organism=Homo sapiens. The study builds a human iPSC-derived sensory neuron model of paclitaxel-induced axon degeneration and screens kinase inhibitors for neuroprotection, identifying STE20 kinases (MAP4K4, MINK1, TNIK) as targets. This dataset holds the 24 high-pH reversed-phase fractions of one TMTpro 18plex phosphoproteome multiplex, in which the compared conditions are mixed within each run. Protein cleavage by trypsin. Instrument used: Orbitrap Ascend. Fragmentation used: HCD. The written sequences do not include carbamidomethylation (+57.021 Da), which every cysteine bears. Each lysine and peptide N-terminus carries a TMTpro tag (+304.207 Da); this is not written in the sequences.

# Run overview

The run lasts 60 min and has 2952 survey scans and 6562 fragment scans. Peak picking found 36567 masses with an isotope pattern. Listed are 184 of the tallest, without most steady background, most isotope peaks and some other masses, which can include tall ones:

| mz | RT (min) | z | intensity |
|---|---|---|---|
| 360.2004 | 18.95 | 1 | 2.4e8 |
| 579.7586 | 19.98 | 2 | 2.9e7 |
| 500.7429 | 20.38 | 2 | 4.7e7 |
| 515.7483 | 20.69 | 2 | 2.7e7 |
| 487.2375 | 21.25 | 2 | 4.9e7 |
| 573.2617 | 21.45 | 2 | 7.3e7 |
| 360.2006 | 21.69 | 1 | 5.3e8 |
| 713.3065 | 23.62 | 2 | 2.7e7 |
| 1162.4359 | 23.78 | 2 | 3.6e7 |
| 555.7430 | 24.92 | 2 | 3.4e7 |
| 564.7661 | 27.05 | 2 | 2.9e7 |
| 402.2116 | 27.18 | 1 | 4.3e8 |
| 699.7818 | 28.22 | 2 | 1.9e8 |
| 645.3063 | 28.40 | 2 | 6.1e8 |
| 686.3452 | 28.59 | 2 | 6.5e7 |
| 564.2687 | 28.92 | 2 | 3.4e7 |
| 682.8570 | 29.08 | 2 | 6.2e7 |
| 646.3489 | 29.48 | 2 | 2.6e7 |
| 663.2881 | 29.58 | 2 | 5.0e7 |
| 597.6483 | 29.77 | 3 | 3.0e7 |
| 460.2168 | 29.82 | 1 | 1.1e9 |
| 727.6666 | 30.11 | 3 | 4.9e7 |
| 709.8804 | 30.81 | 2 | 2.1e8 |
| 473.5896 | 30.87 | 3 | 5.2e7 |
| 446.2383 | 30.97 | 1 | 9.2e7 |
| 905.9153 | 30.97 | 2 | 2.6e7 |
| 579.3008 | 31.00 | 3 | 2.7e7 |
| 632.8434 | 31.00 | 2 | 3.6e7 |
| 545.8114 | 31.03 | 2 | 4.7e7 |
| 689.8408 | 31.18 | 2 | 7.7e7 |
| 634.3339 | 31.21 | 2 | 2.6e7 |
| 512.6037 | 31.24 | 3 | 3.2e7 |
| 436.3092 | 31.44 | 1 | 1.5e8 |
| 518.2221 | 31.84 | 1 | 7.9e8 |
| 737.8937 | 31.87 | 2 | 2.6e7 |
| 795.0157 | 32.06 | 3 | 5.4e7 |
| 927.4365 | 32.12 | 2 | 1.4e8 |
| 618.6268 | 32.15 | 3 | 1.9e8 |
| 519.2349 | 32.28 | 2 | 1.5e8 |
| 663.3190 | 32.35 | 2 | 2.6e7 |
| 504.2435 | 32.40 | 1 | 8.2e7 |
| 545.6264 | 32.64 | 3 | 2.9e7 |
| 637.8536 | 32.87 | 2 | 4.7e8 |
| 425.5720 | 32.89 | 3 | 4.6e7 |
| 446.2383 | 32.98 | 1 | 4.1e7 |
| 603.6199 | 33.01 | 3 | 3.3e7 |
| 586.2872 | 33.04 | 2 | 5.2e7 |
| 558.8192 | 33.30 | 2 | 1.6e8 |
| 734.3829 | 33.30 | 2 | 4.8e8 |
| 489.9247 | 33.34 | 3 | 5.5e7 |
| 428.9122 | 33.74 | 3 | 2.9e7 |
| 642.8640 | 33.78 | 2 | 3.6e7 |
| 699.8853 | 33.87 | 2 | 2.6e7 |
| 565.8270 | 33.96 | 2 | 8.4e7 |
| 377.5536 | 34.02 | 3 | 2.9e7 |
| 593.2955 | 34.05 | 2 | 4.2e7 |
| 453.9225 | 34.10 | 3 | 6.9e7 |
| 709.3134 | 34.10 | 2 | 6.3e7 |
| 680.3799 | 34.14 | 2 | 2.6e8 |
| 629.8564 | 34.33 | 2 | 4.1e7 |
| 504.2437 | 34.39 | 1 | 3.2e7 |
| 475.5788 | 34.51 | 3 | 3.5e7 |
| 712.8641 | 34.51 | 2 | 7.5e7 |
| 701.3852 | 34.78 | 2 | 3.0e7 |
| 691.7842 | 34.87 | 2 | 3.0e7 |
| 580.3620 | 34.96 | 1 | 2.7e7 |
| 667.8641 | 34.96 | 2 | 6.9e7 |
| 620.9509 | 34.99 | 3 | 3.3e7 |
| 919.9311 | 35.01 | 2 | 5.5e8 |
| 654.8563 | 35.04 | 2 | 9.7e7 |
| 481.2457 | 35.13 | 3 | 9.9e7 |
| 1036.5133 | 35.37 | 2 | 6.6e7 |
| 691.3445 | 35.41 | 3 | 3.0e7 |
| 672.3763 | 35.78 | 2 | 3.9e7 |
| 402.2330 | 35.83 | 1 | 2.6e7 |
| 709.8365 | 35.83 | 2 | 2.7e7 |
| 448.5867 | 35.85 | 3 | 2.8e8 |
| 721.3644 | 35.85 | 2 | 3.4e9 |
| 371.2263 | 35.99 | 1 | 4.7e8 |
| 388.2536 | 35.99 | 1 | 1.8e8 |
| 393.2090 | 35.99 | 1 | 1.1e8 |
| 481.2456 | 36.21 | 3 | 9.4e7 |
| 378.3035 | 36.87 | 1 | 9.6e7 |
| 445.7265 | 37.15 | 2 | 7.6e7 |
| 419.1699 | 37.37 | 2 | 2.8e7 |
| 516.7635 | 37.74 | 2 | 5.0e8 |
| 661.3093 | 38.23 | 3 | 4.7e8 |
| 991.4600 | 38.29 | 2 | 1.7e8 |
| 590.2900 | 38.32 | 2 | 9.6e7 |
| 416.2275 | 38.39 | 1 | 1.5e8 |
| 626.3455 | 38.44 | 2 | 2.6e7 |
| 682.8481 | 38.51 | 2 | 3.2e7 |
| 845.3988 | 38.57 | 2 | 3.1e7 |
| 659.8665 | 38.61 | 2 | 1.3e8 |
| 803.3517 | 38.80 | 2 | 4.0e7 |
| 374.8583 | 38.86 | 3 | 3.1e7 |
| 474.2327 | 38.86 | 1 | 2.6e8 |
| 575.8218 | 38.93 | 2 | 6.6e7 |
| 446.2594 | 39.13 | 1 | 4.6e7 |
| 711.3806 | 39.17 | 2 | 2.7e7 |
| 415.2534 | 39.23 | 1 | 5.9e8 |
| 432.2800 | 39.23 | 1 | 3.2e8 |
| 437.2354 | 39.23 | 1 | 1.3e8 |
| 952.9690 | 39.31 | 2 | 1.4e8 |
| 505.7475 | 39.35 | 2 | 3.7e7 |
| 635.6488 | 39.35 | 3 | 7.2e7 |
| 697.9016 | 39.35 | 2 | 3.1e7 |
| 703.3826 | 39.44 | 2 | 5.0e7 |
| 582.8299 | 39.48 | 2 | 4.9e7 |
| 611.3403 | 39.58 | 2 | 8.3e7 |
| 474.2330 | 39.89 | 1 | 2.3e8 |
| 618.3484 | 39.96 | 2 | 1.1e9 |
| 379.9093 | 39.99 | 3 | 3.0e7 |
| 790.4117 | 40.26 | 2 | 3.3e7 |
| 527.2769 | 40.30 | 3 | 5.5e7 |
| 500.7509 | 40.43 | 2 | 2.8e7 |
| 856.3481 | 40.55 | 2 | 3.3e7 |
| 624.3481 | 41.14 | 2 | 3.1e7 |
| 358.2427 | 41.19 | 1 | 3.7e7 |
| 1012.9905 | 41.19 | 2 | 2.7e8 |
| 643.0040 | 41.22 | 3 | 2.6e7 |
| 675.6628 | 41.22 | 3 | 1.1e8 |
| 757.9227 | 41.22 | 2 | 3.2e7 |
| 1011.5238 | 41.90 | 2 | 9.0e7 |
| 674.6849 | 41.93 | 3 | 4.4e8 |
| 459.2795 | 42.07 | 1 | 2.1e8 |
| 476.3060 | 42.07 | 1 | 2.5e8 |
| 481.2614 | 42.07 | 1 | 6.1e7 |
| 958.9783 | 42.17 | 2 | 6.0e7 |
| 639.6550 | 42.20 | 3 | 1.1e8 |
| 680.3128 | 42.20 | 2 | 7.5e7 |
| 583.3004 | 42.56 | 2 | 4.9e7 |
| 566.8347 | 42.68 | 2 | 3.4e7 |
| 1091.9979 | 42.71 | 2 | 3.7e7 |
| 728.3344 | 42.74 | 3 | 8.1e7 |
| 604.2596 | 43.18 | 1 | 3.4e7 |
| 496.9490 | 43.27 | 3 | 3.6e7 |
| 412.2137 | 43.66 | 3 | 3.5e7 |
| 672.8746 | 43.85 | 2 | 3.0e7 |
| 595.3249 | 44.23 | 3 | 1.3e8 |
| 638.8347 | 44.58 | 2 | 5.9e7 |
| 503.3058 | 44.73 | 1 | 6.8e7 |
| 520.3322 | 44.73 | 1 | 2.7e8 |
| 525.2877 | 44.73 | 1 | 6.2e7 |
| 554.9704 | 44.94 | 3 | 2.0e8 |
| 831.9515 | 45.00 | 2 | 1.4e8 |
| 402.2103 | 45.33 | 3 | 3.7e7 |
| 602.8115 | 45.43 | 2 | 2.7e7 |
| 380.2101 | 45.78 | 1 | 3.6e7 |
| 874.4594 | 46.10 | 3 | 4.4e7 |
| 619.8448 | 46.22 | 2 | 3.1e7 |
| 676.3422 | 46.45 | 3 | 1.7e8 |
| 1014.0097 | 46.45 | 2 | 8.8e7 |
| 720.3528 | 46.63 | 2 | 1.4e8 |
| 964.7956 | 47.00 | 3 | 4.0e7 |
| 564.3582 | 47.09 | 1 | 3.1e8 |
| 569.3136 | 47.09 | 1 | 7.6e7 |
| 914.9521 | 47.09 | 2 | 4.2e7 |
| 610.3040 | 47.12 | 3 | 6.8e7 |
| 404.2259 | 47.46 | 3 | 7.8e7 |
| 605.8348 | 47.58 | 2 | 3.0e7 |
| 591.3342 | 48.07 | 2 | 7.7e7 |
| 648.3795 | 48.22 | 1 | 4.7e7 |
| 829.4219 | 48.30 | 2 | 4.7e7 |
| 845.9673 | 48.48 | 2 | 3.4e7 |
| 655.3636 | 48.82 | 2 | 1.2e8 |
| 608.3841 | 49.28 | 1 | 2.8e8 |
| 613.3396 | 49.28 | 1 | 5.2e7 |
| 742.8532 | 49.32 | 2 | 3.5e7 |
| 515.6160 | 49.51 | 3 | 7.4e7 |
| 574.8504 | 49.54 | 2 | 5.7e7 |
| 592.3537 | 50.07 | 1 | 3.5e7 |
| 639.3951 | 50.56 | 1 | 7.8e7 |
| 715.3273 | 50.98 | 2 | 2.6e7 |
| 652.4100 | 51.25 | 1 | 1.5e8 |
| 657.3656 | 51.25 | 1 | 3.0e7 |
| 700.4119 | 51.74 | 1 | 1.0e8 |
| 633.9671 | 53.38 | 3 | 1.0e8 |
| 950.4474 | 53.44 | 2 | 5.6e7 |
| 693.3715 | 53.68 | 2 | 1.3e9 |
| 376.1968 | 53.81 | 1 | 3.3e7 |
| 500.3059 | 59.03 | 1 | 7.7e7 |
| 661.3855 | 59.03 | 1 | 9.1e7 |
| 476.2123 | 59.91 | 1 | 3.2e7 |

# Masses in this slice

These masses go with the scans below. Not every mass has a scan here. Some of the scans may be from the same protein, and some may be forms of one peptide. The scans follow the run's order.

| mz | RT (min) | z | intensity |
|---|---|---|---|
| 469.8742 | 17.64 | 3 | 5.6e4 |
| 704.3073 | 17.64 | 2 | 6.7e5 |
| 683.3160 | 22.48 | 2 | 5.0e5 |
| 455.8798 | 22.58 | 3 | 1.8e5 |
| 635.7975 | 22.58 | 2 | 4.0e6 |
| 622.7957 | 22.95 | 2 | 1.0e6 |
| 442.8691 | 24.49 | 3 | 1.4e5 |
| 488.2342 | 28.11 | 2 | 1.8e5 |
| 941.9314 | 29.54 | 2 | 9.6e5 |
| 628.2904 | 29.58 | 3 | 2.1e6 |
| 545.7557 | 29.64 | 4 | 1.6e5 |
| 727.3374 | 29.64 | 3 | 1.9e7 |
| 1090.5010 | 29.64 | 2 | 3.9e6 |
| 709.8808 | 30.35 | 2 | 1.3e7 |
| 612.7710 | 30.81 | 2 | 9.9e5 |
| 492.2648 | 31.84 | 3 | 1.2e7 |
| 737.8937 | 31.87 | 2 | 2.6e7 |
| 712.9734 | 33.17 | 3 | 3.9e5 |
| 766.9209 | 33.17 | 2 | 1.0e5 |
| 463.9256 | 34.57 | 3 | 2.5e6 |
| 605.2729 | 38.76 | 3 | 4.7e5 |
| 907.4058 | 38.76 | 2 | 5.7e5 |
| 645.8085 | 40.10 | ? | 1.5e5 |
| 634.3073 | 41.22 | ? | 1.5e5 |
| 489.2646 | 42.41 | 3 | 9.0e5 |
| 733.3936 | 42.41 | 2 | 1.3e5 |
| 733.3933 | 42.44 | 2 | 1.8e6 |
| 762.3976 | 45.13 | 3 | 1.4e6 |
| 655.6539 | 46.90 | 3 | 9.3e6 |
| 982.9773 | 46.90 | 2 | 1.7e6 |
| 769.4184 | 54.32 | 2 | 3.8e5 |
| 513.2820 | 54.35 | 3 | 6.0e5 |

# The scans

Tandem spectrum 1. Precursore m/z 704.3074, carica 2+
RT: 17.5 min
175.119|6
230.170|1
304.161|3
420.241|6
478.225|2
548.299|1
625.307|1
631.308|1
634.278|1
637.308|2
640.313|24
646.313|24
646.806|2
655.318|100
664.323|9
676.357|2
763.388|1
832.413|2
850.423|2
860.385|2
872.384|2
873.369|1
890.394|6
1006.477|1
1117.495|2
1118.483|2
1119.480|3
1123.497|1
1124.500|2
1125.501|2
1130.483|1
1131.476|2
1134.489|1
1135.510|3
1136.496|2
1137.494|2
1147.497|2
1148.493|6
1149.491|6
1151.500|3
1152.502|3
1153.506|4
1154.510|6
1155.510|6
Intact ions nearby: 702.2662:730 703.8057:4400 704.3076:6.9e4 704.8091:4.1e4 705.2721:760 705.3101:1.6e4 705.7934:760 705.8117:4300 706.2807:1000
Peak assignments: 175.119 [y1 +R] | 304.161 [y2 +E] | 478.225 [y4 +SS] | 420.241 [b1 +D] | 548.299 [b2 +Q] | 676.357 [b3 +Q] | 763.388 [b4 +S] | 634.278 [y6-H3PO4] | 890.394 [y8-H3PO4] | 832.413 [b5-H3PO4] | 1006.477 [b7-H3PO4] | 1135.510 [b8-H3PO4] | 655.318 [prec-H3PO4^2]
Best candidate: DQQSS(ph)SSER
Reliability: 55%
Next best: DQQSSSS(ph)ER [25%]; DQQSSS(ph)SER [15%]
Protein: Serine/arginine repetitive matrix protein 2 (SRRM2, Q9UQ35)

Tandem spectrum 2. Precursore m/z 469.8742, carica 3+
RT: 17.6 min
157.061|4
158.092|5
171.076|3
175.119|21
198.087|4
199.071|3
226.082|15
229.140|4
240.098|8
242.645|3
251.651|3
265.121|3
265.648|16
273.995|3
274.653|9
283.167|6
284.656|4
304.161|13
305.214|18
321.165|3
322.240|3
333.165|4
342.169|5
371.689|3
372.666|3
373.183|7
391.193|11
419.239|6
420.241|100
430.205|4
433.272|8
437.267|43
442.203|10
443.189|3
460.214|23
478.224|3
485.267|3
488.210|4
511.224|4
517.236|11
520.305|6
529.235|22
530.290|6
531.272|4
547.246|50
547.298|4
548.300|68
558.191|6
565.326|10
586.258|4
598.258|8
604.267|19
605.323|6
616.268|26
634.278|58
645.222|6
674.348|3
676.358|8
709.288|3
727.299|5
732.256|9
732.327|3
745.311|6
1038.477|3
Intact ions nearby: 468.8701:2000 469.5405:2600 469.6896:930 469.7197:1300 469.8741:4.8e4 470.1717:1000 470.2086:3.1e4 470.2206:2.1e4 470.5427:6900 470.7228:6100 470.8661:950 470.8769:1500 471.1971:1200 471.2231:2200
Peak assignments: 175.119 [y1 +R] | 304.161 [y2 +E] | 391.193 [y3 +S] | 558.191 [y4 +S(ph)] | 645.222 [y5 +S] | 732.256 [y6 +S] | 420.241 [b1 +D] | 548.300 [b2 +Q] | 676.358 [b3 +Q] | 158.092 [y1-NH3] | 373.183 [y3-H2O] | 460.214 [y4-H3PO4] | 547.246 [y5-H3PO4] | 634.278 [y6-H3PO4] | 530.290 [b2-H2O] | 531.272 [b2-NH3] | 520.305 [a2] | 305.214 [cleaved tag]
Best candidate: DQQSSS(ph)SER
Reliability: 75%
Next best: DQQSSSS(ph)ER [15%]; DQQSS(ph)SSER [5%]
Protein: Serine/arginine repetitive matrix protein 2 (SRRM2, Q9UQ35)

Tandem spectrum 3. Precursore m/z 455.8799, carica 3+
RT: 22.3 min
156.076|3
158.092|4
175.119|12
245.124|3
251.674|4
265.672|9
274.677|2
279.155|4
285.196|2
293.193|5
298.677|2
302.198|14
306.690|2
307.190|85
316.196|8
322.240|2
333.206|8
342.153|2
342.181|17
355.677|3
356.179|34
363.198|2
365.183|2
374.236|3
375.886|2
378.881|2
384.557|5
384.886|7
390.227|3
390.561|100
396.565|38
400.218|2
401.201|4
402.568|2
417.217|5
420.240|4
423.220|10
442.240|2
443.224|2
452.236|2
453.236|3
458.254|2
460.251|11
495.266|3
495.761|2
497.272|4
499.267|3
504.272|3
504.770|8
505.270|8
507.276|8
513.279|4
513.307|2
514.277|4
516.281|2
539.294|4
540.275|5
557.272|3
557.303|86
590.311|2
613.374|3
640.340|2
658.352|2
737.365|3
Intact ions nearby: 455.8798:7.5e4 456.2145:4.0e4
Peak assignments: 175.119 [y1 +R] | 363.198 [y3 +TS] | 460.251 [y4 +P] | 557.303 [y5 +P] | 279.155 [y5^2] | 158.092 [y1-NH3] | 245.124 [y2-NH3] | 442.240 [y4-H2O] | 443.224 [y4-NH3] | 539.294 [y5-H2O] | 540.275 [y5-NH3] | 640.340 [y6-H3PO4] | 265.672 [b2-H3PO4^2] | 356.179 [b3-H3PO4^2] | 453.236 [b5-H3PO4^2] | 423.220 [prec-H3PO4^3]
Best candidate: S(ph)RT(ph)PPTSR
Reliability: 99%
Next best: n/a
Protein: Serine/arginine repetitive matrix protein 2 (SRRM2, Q9UQ35)

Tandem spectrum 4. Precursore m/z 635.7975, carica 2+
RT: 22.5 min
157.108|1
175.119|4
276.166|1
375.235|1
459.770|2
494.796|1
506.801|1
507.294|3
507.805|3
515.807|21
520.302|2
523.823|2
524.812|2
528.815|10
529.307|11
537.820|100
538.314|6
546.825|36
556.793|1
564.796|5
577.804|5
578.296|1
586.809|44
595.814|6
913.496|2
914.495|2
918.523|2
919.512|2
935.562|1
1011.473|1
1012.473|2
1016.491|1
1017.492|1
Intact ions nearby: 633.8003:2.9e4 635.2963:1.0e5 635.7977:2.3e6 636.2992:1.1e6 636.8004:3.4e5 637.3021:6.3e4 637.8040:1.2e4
Peak assignments: 175.119 [y1 +R] | 276.166 [y2 +T] | 375.235 [y3 +V] | 157.108 [y1-H2O] | 586.809 [prec-H3PO4^2]
Best candidate: S(ph)RTS(ph)VTR
Reliability: 65%
Next best: S(ph)RT(ph)SVTR [20%]; SRT(ph)S(ph)VTR [5%]
Protein: Serine/arginine repetitive matrix protein 2 (SRRM2, Q9UQ35)

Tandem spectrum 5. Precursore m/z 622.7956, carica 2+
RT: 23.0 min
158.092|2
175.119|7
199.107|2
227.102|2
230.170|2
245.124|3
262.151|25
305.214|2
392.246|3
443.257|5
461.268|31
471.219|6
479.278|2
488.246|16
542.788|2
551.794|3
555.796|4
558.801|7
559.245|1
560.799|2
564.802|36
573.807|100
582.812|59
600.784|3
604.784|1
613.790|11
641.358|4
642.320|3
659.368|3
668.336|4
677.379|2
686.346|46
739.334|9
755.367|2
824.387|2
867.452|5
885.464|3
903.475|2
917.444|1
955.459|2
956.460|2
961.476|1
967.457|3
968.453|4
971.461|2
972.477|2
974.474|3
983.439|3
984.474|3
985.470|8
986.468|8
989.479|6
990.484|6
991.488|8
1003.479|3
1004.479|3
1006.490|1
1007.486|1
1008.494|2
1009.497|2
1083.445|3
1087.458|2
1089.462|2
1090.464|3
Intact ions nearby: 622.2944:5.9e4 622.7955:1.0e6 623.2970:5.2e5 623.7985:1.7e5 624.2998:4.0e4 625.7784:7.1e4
Peak assignments: 175.119 [y1 +R] | 262.151 [y2 +S] | 488.246 [y4 +PE] | 686.346 [y6 +PT] | 392.246 [b1 +S] | 559.245 [b2 +S(ph)] | 983.439 [b6] | 158.092 [y1-NH3] | 245.124 [y2-NH3] | 471.219 [y4-NH3] | 668.336 [y6-H2O] | 755.367 [y7-H3PO4] | 461.268 [b2-H3PO4] | 659.368 [b4-H3PO4] | 739.334 [b4-H2O] | 885.464 [b6-H3PO4] | 573.807 [prec-H3PO4^2] | 613.790 [prec-H2O^2] | 199.107 [int(PT)] | 227.102 [int(PE)] | 305.214 [cleaved tag]
Best candidate: SS(ph)PTPESR
Reliability: 99%
Next best: n/a
Protein: Zinc finger protein 784 (ZNF784, Q8NCA9)

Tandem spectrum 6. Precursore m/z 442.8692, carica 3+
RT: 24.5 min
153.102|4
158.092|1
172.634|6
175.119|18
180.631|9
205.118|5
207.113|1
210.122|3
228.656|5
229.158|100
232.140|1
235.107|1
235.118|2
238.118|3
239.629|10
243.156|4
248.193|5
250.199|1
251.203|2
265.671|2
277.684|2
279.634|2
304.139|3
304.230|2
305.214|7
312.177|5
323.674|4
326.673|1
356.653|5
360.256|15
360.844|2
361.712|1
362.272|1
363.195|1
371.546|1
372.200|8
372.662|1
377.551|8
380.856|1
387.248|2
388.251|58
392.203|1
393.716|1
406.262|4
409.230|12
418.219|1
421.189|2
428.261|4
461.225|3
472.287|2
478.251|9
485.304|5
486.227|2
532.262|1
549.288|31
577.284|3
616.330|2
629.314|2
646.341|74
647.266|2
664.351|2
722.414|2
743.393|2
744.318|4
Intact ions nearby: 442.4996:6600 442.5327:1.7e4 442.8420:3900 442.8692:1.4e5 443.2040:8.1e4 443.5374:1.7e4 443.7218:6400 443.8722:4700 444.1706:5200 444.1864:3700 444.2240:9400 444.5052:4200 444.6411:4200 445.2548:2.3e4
Peak assignments: 175.119 [y1 +R] | 312.177 [y2 +H] | 409.230 [y3 +P] | 205.118 [y3^2] | 647.266 [y5 +AS(ph)] | 744.318 [y6 +P] | 372.662 [y6^2] | 421.189 [y7^2 +P] | 486.227 [b1 +T(ph)] | 158.092 [y1-NH3] | 392.203 [y3-NH3] | 478.251 [y4-H3PO4] | 239.629 [y4-H3PO4^2] | 549.288 [y5-H3PO4] | 646.341 [y6-H3PO4] | 323.674 [y6-H3PO4^2] | 743.393 [y7-H3PO4] | 372.200 [y7-H3PO4^2] | 485.304 [b2-H3PO4] | 235.118 [int(PH)] | 305.214 [cleaved tag]
Best candidate: T(ph)PPAS(ph)PHR
Reliability: 99%
Next best: n/a
Protein: Sickle tail protein homolog (KIAA1217, Q5T5P2)

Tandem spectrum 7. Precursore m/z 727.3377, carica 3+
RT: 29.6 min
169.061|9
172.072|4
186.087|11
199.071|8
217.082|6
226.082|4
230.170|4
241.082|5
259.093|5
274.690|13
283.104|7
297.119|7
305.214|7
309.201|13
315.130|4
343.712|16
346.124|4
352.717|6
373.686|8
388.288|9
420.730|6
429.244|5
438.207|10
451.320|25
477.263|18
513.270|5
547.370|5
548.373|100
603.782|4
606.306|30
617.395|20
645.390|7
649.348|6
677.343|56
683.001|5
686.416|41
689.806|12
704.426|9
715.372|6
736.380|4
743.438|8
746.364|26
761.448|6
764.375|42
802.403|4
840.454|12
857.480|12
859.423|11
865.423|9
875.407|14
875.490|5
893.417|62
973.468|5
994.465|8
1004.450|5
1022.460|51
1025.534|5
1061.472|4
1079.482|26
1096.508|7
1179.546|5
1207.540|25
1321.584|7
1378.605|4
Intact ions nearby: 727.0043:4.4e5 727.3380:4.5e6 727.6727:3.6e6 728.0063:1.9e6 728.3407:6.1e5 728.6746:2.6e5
Peak assignments: 451.320 [y1 +K] | 548.373 [y2 +P] | 274.690 [y2^2] | 715.372 [y3 +S(ph)] | 802.403 [y4 +S] | 859.423 [y5 +G] | 973.468 [y6 +N] | 477.263 [b2 +GD] | 606.306 [b3 +E] | 677.343 [b4 +A] | 764.375 [b5 +S] | 893.417 [b6 +E] | 1022.460 [b7 +E] | 1079.482 [b8 +G] | 1207.540 [b9 +Q] | 1321.584 [b10 +N] | 1378.605 [b11 +G] | 617.395 [y3-H3PO4] | 309.201 [y3-H3PO4^2] | 704.426 [y4-H3PO4] | 352.717 [y4-H3PO4^2] | 761.448 [y5-H3PO4] | 875.490 [y6-H3PO4] | 746.364 [b5-H2O] | 875.407 [b6-H2O] | 1004.450 [b7-H2O] | 1061.472 [b8-H2O] | 649.348 [a4] | 736.380 [a5] | 865.423 [a6] | 994.465 [a7] | 1179.546 [a9] | 172.072 [int(NG)] | 186.087 [int(GQ)] | 199.071 [int(SE-H2O)] | 217.082 [int(SE)] | 241.082 [int(EE-H2O)] | 259.093 [int(EE)] | 297.119 [int(EGQ-H2O)] | 315.130 [int(EGQ)] | 346.124 [int(SEE)] | 305.214 [cleaved tag]
Best candidate: GDEASEEGQNGSS(ph)PK
Reliability: 99%
Next best: n/a
Protein: Alpha-adducin (ADD1, P35611)

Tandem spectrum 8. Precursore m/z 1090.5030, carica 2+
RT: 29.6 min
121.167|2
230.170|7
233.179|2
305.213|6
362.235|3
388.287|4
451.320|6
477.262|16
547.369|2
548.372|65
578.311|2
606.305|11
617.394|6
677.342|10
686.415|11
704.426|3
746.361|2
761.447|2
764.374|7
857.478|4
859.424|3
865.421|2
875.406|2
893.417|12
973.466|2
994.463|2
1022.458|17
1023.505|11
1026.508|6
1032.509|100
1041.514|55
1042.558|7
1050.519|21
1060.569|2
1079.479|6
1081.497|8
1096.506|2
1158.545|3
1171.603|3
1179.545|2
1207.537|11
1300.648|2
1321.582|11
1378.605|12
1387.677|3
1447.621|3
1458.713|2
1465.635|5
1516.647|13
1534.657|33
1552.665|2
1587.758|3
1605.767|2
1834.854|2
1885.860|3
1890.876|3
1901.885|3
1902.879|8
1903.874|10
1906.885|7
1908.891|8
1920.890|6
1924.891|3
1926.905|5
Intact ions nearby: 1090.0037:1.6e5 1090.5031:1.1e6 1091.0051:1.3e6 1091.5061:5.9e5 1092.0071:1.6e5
Same neutral mass as scan 7, at another charge and at about the same time. The peaks in common include scan 7's b8, b9, b10, b11, y1, y2, y5 and y6.
Peak assignments: 451.320 [y1 +K] | 548.372 [y2 +P] | 859.424 [y5 +GSS(ph)] | 973.466 [y6 +N] | 1158.545 [y8 +GQ] | 362.235 [b1 +G] | 477.262 [b2 +D] | 606.305 [b3 +E] | 677.342 [b4 +A] | 764.374 [b5 +S] | 893.417 [b6 +E] | 1022.458 [b7 +E] | 1079.479 [b8 +G] | 1207.537 [b9 +Q] | 1321.582 [b10 +N] | 1378.605 [b11 +G] | 1465.635 [b12 +S] | 617.394 [y3-H3PO4] | 704.426 [y4-H3PO4] | 761.447 [y5-H3PO4] | 1060.569 [y8-H3PO4] | 1605.767 [y13-H3PO4] | 746.361 [b5-H2O] | 875.406 [b6-H2O] | 1447.621 [b12-H2O] | 1534.657 [b13-H3PO4] | 578.311 [a3] | 865.421 [a6] | 994.463 [a7] | 1179.545 [a9] | 1041.514 [prec-H3PO4^2] | 1081.497 [prec-H2O^2] | 305.213 [cleaved tag]
Best candidate: GDEASEEGQNGSS(ph)PK
Reliability: 99%
Next best: n/a
Protein: Alpha-adducin (ADD1, P35611)

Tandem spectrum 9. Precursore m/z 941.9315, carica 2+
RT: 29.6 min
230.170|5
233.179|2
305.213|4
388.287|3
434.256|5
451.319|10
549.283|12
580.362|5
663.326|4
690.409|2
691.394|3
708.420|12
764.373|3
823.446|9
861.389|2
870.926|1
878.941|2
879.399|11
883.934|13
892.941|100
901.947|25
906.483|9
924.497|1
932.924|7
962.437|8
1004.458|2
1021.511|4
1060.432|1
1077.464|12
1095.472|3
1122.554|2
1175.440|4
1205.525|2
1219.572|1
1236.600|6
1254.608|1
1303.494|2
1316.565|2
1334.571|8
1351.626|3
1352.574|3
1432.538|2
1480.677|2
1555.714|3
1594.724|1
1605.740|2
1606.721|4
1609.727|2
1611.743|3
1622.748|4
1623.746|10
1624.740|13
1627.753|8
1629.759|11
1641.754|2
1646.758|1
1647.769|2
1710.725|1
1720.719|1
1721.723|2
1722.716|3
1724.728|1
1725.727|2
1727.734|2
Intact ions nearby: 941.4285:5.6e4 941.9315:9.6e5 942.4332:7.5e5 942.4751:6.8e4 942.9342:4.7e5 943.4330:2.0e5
Peak assignments: 451.319 [y1 +K] | 580.362 [y2 +E] | 708.420 [y3 +Q] | 823.446 [y4 +D] | 1004.458 [y5 +T(ph)] | 1334.571 [y8 +NTD] | 434.256 [b1 +E] | 549.283 [b2 +D] | 663.326 [b3 +N] | 764.373 [b4 +T] | 879.399 [b5 +D] | 1175.440 [b7 +T(ph)D] | 1303.494 [b8 +Q] | 1432.538 [b9 +E] | 690.409 [y3-H2O] | 691.394 [y3-NH3] | 906.483 [y5-H3PO4] | 1021.511 [y6-H3PO4] | 1122.554 [y7-H3PO4] | 1236.600 [y8-H3PO4] | 1316.565 [y8-H2O] | 1351.626 [y9-H3PO4] | 861.389 [b5-H2O] | 962.437 [b6-H3PO4] | 1077.464 [b7-H3PO4] | 1205.525 [b8-H3PO4] | 892.941 [prec-H3PO4^2] | 932.924 [prec-H2O^2] | 305.213 [cleaved tag]
Best candidate: EDNTDT(ph)DQEK
Reliability: 99%
Next best: n/a
Protein: Kinesin-like protein KIF21A (KIF21A, Q7Z4S6)

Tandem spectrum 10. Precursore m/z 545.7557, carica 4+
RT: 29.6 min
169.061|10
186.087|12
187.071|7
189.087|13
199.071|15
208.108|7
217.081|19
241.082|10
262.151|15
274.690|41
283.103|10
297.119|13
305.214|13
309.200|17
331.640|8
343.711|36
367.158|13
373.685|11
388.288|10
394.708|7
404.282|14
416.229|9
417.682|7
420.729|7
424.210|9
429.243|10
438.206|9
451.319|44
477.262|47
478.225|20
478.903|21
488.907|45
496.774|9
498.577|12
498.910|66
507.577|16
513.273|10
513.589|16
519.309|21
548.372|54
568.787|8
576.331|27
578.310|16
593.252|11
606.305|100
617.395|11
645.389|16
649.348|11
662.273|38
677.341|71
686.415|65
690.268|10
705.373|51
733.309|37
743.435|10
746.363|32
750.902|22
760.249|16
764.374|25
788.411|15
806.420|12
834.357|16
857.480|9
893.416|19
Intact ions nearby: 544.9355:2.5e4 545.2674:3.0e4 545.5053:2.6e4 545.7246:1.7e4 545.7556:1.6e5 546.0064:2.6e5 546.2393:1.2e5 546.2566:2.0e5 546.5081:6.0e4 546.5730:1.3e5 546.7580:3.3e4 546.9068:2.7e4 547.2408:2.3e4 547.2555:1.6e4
The same neutral mass as scan 8, at another charge and at about the same time. Shared peaks include scan 8's b2, b3, b4, b5, b6, y1 and y2.
Peak assignments: 451.319 [y1 +K] | 548.372 [y2 +P] | 274.690 [y2^2] | 477.262 [b2 +GD] | 606.305 [b3 +E] | 677.341 [b4 +A] | 764.374 [b5 +S] | 893.416 [b6 +E] | 617.395 [y3-H3PO4] | 309.200 [y3-H3PO4^2] | 746.363 [b5-H2O] | 578.310 [a3] | 649.348 [a4] | 305.214 [cleaved tag]
Best candidate: GDEASEEGQNGSS(ph)PK
Reliability: 95%
Next best: n/a
Protein: Alpha-adducin (ADD1, P35611)

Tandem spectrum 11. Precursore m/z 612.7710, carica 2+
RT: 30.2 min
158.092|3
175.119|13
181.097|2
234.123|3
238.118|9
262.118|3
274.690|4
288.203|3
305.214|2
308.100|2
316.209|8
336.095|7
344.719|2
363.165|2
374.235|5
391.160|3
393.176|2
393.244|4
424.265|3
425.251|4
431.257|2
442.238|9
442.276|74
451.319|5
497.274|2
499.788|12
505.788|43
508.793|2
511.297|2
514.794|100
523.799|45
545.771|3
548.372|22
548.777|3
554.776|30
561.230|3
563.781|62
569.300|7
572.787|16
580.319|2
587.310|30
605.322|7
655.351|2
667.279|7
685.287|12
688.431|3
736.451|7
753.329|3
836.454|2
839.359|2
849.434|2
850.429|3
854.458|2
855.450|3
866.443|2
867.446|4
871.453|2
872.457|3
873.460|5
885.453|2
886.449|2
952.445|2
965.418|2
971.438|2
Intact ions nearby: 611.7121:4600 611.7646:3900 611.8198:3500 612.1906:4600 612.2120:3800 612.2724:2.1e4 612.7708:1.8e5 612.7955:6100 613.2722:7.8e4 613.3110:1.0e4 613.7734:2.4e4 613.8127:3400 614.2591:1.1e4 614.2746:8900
Peak assignments: 175.119 [y1 +R] | 288.203 [y2 +L] | 442.276 [y4 +PG] | 753.329 [y7 +GSS(ph)] | 158.092 [y1-NH3] | 424.265 [y4-H2O] | 425.251 [y4-NH3] | 511.297 [y5-H3PO4] | 655.351 [y7-H3PO4] | 431.257 [b2-H3PO4] | 685.287 [b4-H3PO4] | 839.359 [b6-H3PO4] | 952.445 [b7-H3PO4] | 563.781 [prec-H3PO4^2] | 305.214 [cleaved tag]
Best candidate: S(ph)GSS(ph)PGLR
Reliability: 95%
Next best: n/a
Protein: Serine/arginine repetitive matrix protein 2 (SRRM2, Q9UQ35)

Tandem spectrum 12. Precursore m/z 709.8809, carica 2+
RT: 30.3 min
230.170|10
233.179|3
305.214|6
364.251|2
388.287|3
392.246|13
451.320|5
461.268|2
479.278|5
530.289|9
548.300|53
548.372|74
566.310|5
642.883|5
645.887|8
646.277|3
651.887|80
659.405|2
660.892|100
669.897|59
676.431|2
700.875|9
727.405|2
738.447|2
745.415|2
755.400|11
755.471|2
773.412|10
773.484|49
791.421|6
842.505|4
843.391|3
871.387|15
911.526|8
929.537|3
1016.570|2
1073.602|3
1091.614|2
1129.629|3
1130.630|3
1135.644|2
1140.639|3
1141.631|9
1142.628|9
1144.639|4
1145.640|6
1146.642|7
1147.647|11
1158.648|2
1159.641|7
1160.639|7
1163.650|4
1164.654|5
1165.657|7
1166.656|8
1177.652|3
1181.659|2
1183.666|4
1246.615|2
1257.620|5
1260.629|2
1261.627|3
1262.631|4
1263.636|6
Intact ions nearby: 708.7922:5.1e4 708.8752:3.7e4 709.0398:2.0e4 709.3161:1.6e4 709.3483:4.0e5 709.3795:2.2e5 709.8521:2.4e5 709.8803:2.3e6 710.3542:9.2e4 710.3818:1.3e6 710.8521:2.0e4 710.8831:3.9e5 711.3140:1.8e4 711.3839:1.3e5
Peak assignments: 451.320 [y1 +K] | 548.372 [y2 +P] | 676.431 [y3 +Q] | 773.484 [y4 +P] | 392.246 [b1 +S] | 479.278 [b2 +S] | 646.277 [b3 +S(ph)] | 871.387 [b5 +PQ] | 659.405 [y3-NH3] | 755.471 [y4-H2O] | 842.505 [y5-H3PO4] | 929.537 [y6-H3PO4] | 461.268 [b2-H2O] | 548.300 [b3-H3PO4] | 773.412 [b5-H3PO4] | 364.251 [a1] | 843.391 [a5] | 660.892 [prec-H3PO4^2] | 700.875 [prec-H2O^2] | 305.214 [cleaved tag]
Best candidate: SSS(ph)PQPK
Reliability: 99%
Next best: n/a
Protein: Serine/arginine repetitive matrix protein 2 (SRRM2, Q9UQ35) (or a close relative)

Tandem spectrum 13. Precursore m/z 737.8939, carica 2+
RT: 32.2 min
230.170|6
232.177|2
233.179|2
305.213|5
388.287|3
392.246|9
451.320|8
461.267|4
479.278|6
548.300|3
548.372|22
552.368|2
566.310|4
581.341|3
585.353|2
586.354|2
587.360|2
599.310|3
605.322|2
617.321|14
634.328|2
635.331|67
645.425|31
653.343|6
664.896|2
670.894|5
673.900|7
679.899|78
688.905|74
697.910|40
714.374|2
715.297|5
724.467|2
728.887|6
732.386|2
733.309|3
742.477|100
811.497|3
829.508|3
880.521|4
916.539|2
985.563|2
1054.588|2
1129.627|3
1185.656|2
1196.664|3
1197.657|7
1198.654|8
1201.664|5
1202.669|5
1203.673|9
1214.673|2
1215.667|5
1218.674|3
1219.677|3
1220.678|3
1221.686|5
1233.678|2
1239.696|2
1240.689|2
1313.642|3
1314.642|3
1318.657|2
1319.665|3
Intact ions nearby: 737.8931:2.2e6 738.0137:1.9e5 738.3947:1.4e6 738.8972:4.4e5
Peak assignments: 451.320 [y1 +K] | 548.372 [y2 +P] | 645.425 [y3 +P] | 742.477 [y4 +P] | 392.246 [b1 +S] | 479.278 [b2 +S] | 566.310 [b3 +S] | 733.309 [b4 +S(ph)] | 724.467 [y4-H2O] | 811.497 [y5-H3PO4] | 985.563 [y7-H3PO4] | 461.267 [b2-H2O] | 548.300 [b3-H2O] | 635.331 [b4-H3PO4] | 715.297 [b4-H2O] | 732.386 [b5-H3PO4] | 688.905 [prec-H3PO4^2] | 728.887 [prec-H2O^2] | 305.213 [cleaved tag]
Best candidate: SSSS(ph)PPPK
Reliability: 90%
Next best: SSS(ph)SPPPK [5%]
Protein: Serine/arginine repetitive matrix protein 2 (SRRM2, Q9UQ35)

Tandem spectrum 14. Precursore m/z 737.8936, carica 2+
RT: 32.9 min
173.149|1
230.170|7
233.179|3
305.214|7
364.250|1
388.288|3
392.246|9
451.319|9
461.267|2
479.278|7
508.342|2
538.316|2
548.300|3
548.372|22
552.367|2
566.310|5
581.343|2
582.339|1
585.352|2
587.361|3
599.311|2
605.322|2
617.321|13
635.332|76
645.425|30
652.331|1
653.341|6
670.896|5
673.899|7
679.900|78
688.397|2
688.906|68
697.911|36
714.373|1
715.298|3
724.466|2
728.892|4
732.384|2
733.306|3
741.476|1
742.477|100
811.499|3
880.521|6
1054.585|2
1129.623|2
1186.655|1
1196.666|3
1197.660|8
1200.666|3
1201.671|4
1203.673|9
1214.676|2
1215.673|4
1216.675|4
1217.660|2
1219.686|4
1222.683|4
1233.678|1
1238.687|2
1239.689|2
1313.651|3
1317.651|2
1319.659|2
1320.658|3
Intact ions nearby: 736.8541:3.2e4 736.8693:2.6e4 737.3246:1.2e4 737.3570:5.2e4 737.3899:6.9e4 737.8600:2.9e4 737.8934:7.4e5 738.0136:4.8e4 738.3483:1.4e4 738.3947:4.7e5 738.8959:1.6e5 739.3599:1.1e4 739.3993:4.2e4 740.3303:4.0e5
The same precursor as scan 13. The peaks in common include that scan's b1, b2, b3, b4, y1, y2, y3 and y4.
Peak assignments: 451.319 [y1 +K] | 548.372 [y2 +P] | 645.425 [y3 +P] | 742.477 [y4 +P] | 392.246 [b1 +S] | 479.278 [b2 +S] | 566.310 [b3 +S] | 733.306 [b4 +S(ph)] | 724.466 [y4-H2O] | 811.499 [y5-H3PO4] | 461.267 [b2-H2O] | 548.300 [b3-H2O] | 635.332 [b4-H3PO4] | 715.298 [b4-H2O] | 732.384 [b5-H3PO4] | 364.250 [a1] | 538.316 [a3] | 688.906 [prec-H3PO4^2] | 728.892 [prec-H2O^2] | 305.214 [cleaved tag]
Best candidate: SSSS(ph)PPPK
Reliability: 99%
Next best: n/a
Protein: Serine/arginine repetitive matrix protein 2 (SRRM2, Q9UQ35)

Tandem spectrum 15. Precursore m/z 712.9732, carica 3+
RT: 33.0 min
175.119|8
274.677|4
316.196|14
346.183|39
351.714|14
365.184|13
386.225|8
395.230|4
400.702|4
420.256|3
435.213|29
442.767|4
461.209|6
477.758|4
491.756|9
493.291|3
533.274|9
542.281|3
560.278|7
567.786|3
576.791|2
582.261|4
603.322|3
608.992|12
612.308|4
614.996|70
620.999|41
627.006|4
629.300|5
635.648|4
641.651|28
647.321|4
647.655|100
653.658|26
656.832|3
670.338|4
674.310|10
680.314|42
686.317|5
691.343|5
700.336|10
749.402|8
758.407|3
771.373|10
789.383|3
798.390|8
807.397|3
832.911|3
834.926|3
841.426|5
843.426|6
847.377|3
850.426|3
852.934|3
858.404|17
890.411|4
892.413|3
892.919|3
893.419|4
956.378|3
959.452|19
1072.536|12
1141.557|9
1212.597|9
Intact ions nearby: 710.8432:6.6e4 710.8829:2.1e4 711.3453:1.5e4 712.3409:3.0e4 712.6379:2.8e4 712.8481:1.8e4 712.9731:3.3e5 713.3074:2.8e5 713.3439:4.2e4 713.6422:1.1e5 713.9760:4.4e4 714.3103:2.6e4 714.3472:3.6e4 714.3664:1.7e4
Peak assignments: 175.119 [y1 +R] | 346.183 [y3 +GN] | 461.209 [y4 +D] | 560.278 [y5 +V] | 956.378 [y9] | 274.677 [b2^2 +SR] | 365.184 [b3^2 +T(ph)] | 400.702 [b4^2 +A] | 629.300 [y6-H3PO4] | 700.336 [y7-H3PO4] | 771.373 [y8-H3PO4] | 858.404 [y9-H3PO4] | 959.452 [y10-H3PO4] | 1072.536 [y11-H3PO4] | 316.196 [b3-H3PO4^2] | 351.714 [b4-H3PO4^2] | 435.213 [b5-H3PO4^2] | 491.756 [b6-H3PO4^2] | 542.281 [b7-H3PO4^2] | 582.261 [b7-H2O^2] | 656.832 [b10-H3PO4^2] | 847.377 [b13-H3PO4^2] | 680.314 [prec-H3PO4^3]
Best candidate: SRT(ph)AS(ph)LTSAAS(ph)VDGNR
Reliability: 65%
Next best: S(ph)RTAS(ph)LTSAAS(ph)VDGNR [30%]
Protein: Protein NDRG2 (NDRG2, Q9UN36)

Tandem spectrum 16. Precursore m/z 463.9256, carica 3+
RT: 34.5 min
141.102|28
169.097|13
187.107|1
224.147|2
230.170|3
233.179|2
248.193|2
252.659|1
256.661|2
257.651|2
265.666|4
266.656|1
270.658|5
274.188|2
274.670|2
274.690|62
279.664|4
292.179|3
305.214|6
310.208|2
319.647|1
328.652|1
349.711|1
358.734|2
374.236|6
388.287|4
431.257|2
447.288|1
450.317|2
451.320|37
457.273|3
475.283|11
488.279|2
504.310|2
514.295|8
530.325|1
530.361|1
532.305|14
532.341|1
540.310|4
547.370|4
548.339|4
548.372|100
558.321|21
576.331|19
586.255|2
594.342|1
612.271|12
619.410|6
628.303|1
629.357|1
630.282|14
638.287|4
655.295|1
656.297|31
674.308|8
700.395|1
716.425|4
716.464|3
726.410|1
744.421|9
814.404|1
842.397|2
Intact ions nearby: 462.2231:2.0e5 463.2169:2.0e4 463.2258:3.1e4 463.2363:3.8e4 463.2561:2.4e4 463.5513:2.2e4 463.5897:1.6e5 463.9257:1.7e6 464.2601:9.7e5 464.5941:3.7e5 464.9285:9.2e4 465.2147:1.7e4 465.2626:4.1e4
Peak assignments: 451.320 [y1 +K] | 548.372 [y2 +P] | 274.690 [y2^2] | 619.410 [y3 +A] | 310.208 [y3^2] | 716.464 [y4 +P] | 358.734 [y4^2] | 674.308 [b3 +S(ph)TT] | 842.397 [b5 +PA] | 530.361 [y2-H2O] | 475.283 [b2-H3PO4] | 576.331 [b3-H3PO4] | 656.297 [b3-H2O] | 744.421 [b5-H3PO4] | 814.404 [a5] | 141.102 [int(PA-CO)] | 169.097 [int(PA)] | 305.214 [cleaved tag]
Best candidate: S(ph)TTPAPK
Reliability: 80%
Next best: ST(ph)TPAPK [10%]; STT(ph)PAPK [5%]
Protein: Serine/arginine repetitive matrix protein 2 (SRRM2, Q9UQ35)

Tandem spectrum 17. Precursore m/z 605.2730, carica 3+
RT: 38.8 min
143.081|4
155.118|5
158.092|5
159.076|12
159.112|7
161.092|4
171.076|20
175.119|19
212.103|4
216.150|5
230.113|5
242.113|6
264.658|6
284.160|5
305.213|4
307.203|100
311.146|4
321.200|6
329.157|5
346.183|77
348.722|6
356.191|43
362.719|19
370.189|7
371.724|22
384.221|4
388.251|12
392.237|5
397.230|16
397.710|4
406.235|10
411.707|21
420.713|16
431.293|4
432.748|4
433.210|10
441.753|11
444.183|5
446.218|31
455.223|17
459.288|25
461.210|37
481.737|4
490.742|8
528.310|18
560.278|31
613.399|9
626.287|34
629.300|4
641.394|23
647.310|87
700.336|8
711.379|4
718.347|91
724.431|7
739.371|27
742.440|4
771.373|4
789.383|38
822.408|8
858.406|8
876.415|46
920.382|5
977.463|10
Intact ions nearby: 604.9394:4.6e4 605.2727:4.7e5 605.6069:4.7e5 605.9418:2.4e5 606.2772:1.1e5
Peak assignments: 175.119 [y1 +R] | 346.183 [y3 +GN] | 461.210 [y4 +D] | 560.278 [y5 +V] | 647.310 [y6 +S] | 718.347 [y7 +A] | 789.383 [y8 +A] | 876.415 [y9 +S] | 977.463 [y10 +T] | 158.092 [y1-NH3] | 329.157 [y3-NH3] | 444.183 [y4-NH3] | 629.300 [y6-H2O] | 700.336 [y7-H2O] | 771.373 [y8-H2O] | 858.406 [y9-H2O] | 459.288 [b2-H3PO4] | 626.287 [b3-H3PO4] | 739.371 [b4-H3PO4] | 920.382 [b5-H2O] | 143.081 [int(AA)] | 159.076 [int(SA)] | 212.103 [int(SAA-H2O)] | 230.113 [int(SAA)] | 305.213 [cleaved tag]
Best candidate: T(ph)AS(ph)LTSAASVDGNR
Reliability: 99%
Next best: n/a
Protein: Protein NDRG2 (NDRG2, Q9UN36)

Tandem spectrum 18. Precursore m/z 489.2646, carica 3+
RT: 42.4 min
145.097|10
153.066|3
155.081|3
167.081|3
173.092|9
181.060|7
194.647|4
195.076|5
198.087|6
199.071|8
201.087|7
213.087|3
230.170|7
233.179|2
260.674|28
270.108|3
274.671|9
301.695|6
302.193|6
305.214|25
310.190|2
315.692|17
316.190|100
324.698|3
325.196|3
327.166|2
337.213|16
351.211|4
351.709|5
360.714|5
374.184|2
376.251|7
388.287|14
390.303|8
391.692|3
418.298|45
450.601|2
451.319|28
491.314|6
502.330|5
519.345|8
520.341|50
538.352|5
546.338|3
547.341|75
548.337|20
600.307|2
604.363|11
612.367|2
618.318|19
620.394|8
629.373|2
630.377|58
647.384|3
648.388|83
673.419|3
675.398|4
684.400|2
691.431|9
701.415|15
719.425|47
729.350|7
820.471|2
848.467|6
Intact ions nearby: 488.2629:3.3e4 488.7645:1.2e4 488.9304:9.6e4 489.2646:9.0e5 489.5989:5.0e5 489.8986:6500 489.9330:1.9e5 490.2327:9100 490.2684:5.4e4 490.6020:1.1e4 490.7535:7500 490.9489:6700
Peak assignments: 451.319 [y1 +K] | 618.318 [y2 +S(ph)] | 374.184 [y3^2 +E] | 418.298 [b1 +L] | 547.341 [b2 +E] | 648.388 [b3 +T] | 719.425 [b4 +A] | 848.467 [b5 +E] | 520.341 [y2-H3PO4] | 600.307 [y2-H2O] | 260.674 [y2-H3PO4^2] | 729.350 [y3-H2O] | 325.196 [y3-H3PO4^2] | 360.714 [y4-H3PO4^2] | 630.377 [b3-H2O] | 701.415 [b4-H2O] | 390.303 [a1] | 519.345 [a2] | 620.394 [a3] | 691.431 [a4] | 820.471 [a5] | 145.097 [int(TA-CO)] | 155.081 [int(TA-H2O)] | 173.092 [int(TA)] | 201.087 [int(AE)] | 305.214 [cleaved tag]
Best candidate: LETAES(ph)K
Reliability: 99%
Next best: n/a
Protein: Serine/arginine repetitive matrix protein 2 (SRRM2, Q9UQ35)

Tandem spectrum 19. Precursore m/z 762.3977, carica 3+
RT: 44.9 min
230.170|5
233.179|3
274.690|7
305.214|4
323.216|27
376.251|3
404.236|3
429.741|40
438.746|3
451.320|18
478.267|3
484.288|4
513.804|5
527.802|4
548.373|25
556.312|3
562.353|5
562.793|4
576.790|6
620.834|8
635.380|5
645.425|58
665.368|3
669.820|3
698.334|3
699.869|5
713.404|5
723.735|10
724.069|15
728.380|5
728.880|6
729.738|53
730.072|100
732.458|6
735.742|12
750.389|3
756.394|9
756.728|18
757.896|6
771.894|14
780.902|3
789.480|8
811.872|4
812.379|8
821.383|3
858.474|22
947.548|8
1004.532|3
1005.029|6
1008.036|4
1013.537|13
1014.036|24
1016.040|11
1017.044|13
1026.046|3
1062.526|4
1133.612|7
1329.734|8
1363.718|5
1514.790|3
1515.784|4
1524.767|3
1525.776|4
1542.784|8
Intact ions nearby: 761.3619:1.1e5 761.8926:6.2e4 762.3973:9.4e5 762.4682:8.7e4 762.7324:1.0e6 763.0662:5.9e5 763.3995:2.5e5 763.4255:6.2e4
Peak assignments: 451.320 [y1 +K] | 548.373 [y2 +P] | 274.690 [y2^2] | 645.425 [y3 +P] | 323.216 [y3^2] | 732.458 [y4 +S] | 789.480 [y5 +G] | 947.548 [y7 +GT] | 1133.612 [y9 +GE] | 1329.734 [y11 +PV] | 665.368 [y11^2] | 635.380 [b3 +SRS] | 576.790 [b8^2] | 669.820 [b10^2 +GE] | 698.334 [b11^2 +G] | 858.474 [b6-H3PO4] | 429.741 [b6-H3PO4^2] | 478.267 [b7-H3PO4^2] | 527.802 [b8-H3PO4^2] | 556.312 [b9-H3PO4^2] | 620.834 [b10-H3PO4^2] | 699.869 [b12-H3PO4^2] | 728.380 [b13-H3PO4^2] | 1542.784 [b14-H3PO4] | 771.894 [b14-H3PO4^2] | 811.872 [b14-H2O^2] | 729.738 [prec-H3PO4^3] | 756.394 [prec-H2O^3] | 756.728 [prec-NH3^3] | 305.214 [cleaved tag] | 728.880 [b13-H3PO4^2+i] | 730.072 [prec-H3PO4^3+i]
Best candidate: SRSPGS(ph)PVGEGTGSPPK
Reliability: 55%
Next best: SRS(ph)PGSPVGEGTGSPPK [35%]; S(ph)RSPGSPVGEGTGSPPK [10%]
Protein: Alpha-adducin (ADD1, P35611)

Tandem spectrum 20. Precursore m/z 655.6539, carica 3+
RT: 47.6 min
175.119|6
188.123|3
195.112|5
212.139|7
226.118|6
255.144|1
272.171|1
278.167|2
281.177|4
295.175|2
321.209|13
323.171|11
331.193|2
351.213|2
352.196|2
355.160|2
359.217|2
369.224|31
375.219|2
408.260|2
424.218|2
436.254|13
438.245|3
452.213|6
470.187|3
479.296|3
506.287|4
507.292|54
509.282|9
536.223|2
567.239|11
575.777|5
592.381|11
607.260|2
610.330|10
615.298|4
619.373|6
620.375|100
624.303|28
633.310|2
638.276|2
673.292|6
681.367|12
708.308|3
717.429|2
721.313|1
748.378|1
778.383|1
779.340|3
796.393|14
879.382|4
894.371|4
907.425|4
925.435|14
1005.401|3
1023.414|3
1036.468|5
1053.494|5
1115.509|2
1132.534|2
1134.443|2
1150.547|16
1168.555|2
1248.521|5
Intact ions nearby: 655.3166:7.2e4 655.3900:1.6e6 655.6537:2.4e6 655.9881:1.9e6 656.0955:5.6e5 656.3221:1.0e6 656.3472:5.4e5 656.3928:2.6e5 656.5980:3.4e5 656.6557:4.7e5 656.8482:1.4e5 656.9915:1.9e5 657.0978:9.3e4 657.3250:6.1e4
Peak assignments: 175.119 [y1 +R] | 272.171 [y2 +P] | 369.224 [y3 +P] | 536.223 [y4 +S(ph)] | 607.260 [y5 +A] | 708.308 [y6 +T] | 779.340 [y7 +A] | 894.371 [y8 +D] | 1023.414 [y9 +E] | 1248.521 [y11 +PQ] | 673.292 [y12^2 +P] | 436.254 [b1 +M] | 507.292 [b2 +A] | 620.375 [b3 +L] | 717.429 [b4 +P] | 255.144 [y2-NH3] | 351.213 [y3-H2O] | 352.196 [y3-NH3] | 438.245 [y4-H3PO4] | 509.282 [y5-H3PO4] | 610.330 [y6-H3PO4] | 681.367 [y7-H3PO4] | 796.393 [y8-H3PO4] | 925.435 [y9-H3PO4] | 1005.401 [y9-H2O] | 1053.494 [y10-H3PO4] | 1134.443 [y10-NH3] | 567.239 [y10-H2O^2] | 1150.547 [y11-H3PO4] | 575.777 [y11-H3PO4^2] | 624.303 [y12-H3PO4^2] | 408.260 [a1] | 479.296 [a2] | 592.381 [a3] | 195.112 [int(PP)] | 226.118 [int(PQ)] | 323.171 [int(PPQ)] | 355.160 [int(PQE)] | 452.213 [int(PPQE)] | 470.187 [int(PQED)] | 638.276 [int(PPQEDA)]
Best candidate: MALPPQEDATAS(ph)PPR
Reliability: 99%
Next best: n/a
Protein: Serine/arginine repetitive matrix protein 2 (SRRM2, Q9UQ35)

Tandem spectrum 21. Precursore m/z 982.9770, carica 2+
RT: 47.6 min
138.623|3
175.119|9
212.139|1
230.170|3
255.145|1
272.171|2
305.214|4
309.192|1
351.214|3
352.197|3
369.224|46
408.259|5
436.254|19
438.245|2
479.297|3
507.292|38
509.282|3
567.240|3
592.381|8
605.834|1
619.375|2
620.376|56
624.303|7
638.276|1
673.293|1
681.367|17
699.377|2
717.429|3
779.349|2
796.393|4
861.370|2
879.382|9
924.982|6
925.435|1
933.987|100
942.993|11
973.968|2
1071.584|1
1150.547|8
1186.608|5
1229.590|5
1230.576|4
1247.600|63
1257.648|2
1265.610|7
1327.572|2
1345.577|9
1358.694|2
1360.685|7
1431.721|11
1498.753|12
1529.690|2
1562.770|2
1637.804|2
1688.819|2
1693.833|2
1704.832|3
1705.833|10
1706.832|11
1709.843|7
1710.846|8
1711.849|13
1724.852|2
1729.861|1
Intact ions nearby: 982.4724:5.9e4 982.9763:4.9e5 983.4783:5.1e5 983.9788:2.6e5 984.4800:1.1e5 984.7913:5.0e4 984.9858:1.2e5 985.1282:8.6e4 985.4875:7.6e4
Same neutral mass as scan 20, at another charge and at about the same time. The peaks in common include scan 20's b2, b3, b4, y1, y2, y3, y7 and y12^2.
Peak assignments: 175.119 [y1 +R] | 272.171 [y2 +P] | 369.224 [y3 +P] | 779.349 [y7] | 1345.577 [y12] | 673.293 [y12^2] | 1529.690 [y14 +AL] | 436.254 [b1 +M] | 507.292 [b2 +A] | 620.376 [b3 +L] | 717.429 [b4 +P] | 1071.584 [b7 +PQE] | 1186.608 [b8 +D] | 1257.648 [b9 +A] | 1358.694 [b10 +T] | 255.145 [y2-NH3] | 351.214 [y3-H2O] | 352.197 [y3-NH3] | 438.245 [y4-H3PO4] | 509.282 [y5-H3PO4] | 681.367 [y7-H3PO4] | 796.393 [y8-H3PO4] | 925.435 [y9-H3PO4] | 567.240 [y10-H2O^2] | 1150.547 [y11-H3PO4] | 1247.600 [y12-H3PO4] | 1327.572 [y12-H2O] | 624.303 [y12-H3PO4^2] | 1360.685 [y13-H3PO4] | 1431.721 [y14-H3PO4] | 1498.753 [b12-H3PO4] | 408.259 [a1] | 479.297 [a2] | 592.381 [a3] | 933.987 [prec-H3PO4^2] | 973.968 [prec-H2O^2] | 638.276 [int(PPQEDA)] | 305.214 [cleaved tag]
Best candidate: MALPPQEDATAS(ph)PPR
Reliability: 99%
Next best: n/a
Protein: Serine/arginine repetitive matrix protein 2 (SRRM2, Q9UQ35)

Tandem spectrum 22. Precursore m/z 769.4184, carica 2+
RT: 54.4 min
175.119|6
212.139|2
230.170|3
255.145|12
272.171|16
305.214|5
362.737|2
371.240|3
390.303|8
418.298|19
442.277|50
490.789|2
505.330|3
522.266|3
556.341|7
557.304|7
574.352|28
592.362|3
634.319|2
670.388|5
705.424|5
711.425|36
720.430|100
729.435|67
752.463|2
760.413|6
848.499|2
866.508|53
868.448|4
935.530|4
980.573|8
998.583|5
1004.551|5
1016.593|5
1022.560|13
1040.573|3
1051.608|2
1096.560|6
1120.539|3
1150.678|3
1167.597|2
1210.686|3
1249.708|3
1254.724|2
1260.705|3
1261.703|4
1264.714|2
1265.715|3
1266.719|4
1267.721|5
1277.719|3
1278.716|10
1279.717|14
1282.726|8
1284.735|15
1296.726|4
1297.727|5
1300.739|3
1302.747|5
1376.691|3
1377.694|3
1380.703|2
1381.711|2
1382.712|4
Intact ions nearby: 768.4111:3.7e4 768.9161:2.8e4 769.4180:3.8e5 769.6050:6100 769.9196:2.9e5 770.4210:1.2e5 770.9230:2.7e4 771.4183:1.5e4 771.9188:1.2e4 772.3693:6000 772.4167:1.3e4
Peak assignments: 175.119 [y1 +R] | 272.171 [y2 +P] | 371.240 [y3 +V] | 442.277 [y4 +A] | 557.304 [y5 +D] | 670.388 [y6 +L] | 866.508 [y8 +PV] | 1120.539 [y10 +SS(ph)] | 418.298 [b1 +I] | 505.330 [b2 +S] | 868.448 [b5 +S(ph)PV] | 1096.560 [b7 +LD] | 1167.597 [b8 +A] | 255.145 [y2-NH3] | 848.499 [y8-H2O] | 935.530 [y9-H3PO4] | 1022.560 [y10-H3PO4] | 574.352 [b3-H3PO4] | 998.583 [b7-H3PO4] | 390.303 [a1] | 720.430 [prec-H3PO4^2] | 760.413 [prec-H2O^2] | 305.214 [cleaved tag]
Best candidate: ISS(ph)PVLDAVPR
Reliability: 99%
Next best: n/a
Protein: Serine/arginine repetitive matrix protein 2 (SRRM2, Q9UQ35)

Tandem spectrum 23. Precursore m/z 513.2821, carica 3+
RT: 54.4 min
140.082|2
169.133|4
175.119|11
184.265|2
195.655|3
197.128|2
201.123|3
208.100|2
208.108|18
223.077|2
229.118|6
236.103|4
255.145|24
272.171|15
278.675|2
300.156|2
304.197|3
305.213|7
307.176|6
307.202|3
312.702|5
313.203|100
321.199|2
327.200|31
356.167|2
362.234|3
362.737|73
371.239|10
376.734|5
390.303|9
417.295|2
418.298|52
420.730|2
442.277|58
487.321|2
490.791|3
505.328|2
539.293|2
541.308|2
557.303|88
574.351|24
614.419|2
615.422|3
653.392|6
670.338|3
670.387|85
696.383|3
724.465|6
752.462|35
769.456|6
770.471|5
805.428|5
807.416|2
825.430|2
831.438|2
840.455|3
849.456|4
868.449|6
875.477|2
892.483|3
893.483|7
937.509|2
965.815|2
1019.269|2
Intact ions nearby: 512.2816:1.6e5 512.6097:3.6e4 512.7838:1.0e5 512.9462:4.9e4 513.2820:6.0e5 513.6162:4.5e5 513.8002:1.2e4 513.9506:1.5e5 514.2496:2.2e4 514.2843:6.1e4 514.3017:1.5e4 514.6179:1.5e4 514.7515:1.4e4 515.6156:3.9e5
Same neutral mass as scan 22, at another charge and at about the same time. Recurring here: that scan's b2, b5, y1, y2, y3, y4, y5 and y6.
Peak assignments: 175.119 [y1 +R] | 272.171 [y2 +P] | 371.239 [y3 +V] | 442.277 [y4 +A] | 557.303 [y5 +D] | 670.387 [y6 +L] | 769.456 [y7 +V] | 418.298 [b1 +I] | 505.328 [b2 +S] | 868.449 [b5 +S(ph)PV] | 255.145 [y2-NH3] | 539.293 [y5-H2O] | 487.321 [b2-H2O] | 574.351 [b3-H3PO4] | 770.471 [b5-H3PO4] | 390.303 [a1] | 840.455 [a5] | 169.133 [int(PV-CO)] | 197.128 [int(PV)] | 201.123 [int(LD-CO)] | 229.118 [int(LD)] | 300.156 [int(LDA)] | 305.213 [cleaved tag]
Best candidate: ISS(ph)PVLDAVPR
Reliability: 98%
Next best: n/a
Protein: Serine/arginine repetitive matrix protein 2 (SRRM2, Q9UQ35)

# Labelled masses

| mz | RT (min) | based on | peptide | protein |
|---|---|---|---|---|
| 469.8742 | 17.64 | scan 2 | DQQSSS(ph)SER (site uncertain) | SRRM2 |
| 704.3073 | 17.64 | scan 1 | DQQSS(ph)SSER (site uncertain) | SRRM2 |
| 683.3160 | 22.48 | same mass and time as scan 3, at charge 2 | S(ph)RT(ph)PPTSR | SRRM2 |
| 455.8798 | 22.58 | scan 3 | S(ph)RT(ph)PPTSR | SRRM2 |
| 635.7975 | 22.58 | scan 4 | S(ph)RTS(ph)VTR (site uncertain) | SRRM2 |
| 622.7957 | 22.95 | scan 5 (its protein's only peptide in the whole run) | SS(ph)PTPESR | ZNF784 (rests on one peptide) |
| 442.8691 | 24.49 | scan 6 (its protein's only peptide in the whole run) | T(ph)PPAS(ph)PHR | KIAA1217 (rests on one peptide) |
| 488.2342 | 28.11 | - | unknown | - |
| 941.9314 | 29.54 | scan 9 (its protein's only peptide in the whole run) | EDNTDT(ph)DQEK | KIF21A (rests on one peptide) |
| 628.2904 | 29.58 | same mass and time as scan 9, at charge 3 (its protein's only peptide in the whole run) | EDNTDT(ph)DQEK | KIF21A (rests on one peptide) |
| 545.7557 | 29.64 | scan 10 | GDEASEEGQNGSS(ph)PK | ADD1 |
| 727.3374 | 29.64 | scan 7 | GDEASEEGQNGSS(ph)PK | ADD1 |
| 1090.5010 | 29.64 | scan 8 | GDEASEEGQNGSS(ph)PK | ADD1 |
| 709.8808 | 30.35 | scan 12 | SSS(ph)PQPK | SRRM2 (or a close relative) |
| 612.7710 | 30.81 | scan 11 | S(ph)GSS(ph)PGLR | SRRM2 |
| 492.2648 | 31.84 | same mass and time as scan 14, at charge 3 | SSSS(ph)PPPK | SRRM2 |
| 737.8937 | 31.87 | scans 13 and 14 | SSSS(ph)PPPK | SRRM2 |
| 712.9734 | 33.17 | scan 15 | SRT(ph)AS(ph)LTSAAS(ph)VDGNR (site uncertain) | NDRG2 |
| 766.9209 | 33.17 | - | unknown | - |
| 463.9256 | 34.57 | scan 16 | S(ph)TTPAPK (site uncertain) | SRRM2 |
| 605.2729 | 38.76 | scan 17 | T(ph)AS(ph)LTSAASVDGNR | NDRG2 |
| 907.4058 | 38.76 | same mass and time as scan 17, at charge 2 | T(ph)AS(ph)LTSAASVDGNR | NDRG2 |
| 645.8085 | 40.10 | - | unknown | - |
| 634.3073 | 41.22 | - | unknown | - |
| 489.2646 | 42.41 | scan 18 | LETAES(ph)K | SRRM2 |
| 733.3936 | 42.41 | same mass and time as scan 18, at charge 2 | LETAES(ph)K | SRRM2 |
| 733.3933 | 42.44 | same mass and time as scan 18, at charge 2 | LETAES(ph)K | SRRM2 |
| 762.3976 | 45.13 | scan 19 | SRSPGS(ph)PVGEGTGSPPK (site uncertain) | ADD1 |
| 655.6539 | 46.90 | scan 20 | MALPPQEDATAS(ph)PPR | SRRM2 |
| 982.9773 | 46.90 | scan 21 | MALPPQEDATAS(ph)PPR | SRRM2 |
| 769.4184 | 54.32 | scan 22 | ISS(ph)PVLDAVPR | SRRM2 |
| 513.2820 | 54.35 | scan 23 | ISS(ph)PVLDAVPR | SRRM2 |

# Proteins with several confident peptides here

- Scans 1, 2, 3, 4, 11, 12, 13, 14, 16, 18, 20, 21, 22 and 23: 10 peptides of Serine/arginine repetitive matrix protein 2 (SRRM2, Q9UQ35). These scans cover residues 250-256, 817-824, 912-918, 1159-1165, 1168-1182, 1402-1412, 1441-1448, 1842-1849, 1902-1908 and 2709-2717 of its 2752 residues. 1 of the peptides could also come from a close relative.
- Scans 7, 8, 10 and 19: 2 peptides of Alpha-adducin (ADD1, P35611). These scans cover residues 353-369 and 453-467 of its 737 residues.
- Scans 15 and 17: 2 peptides of Protein NDRG2 (NDRG2, Q9UN36). These scans cover residues 328-343 of its 371 residues.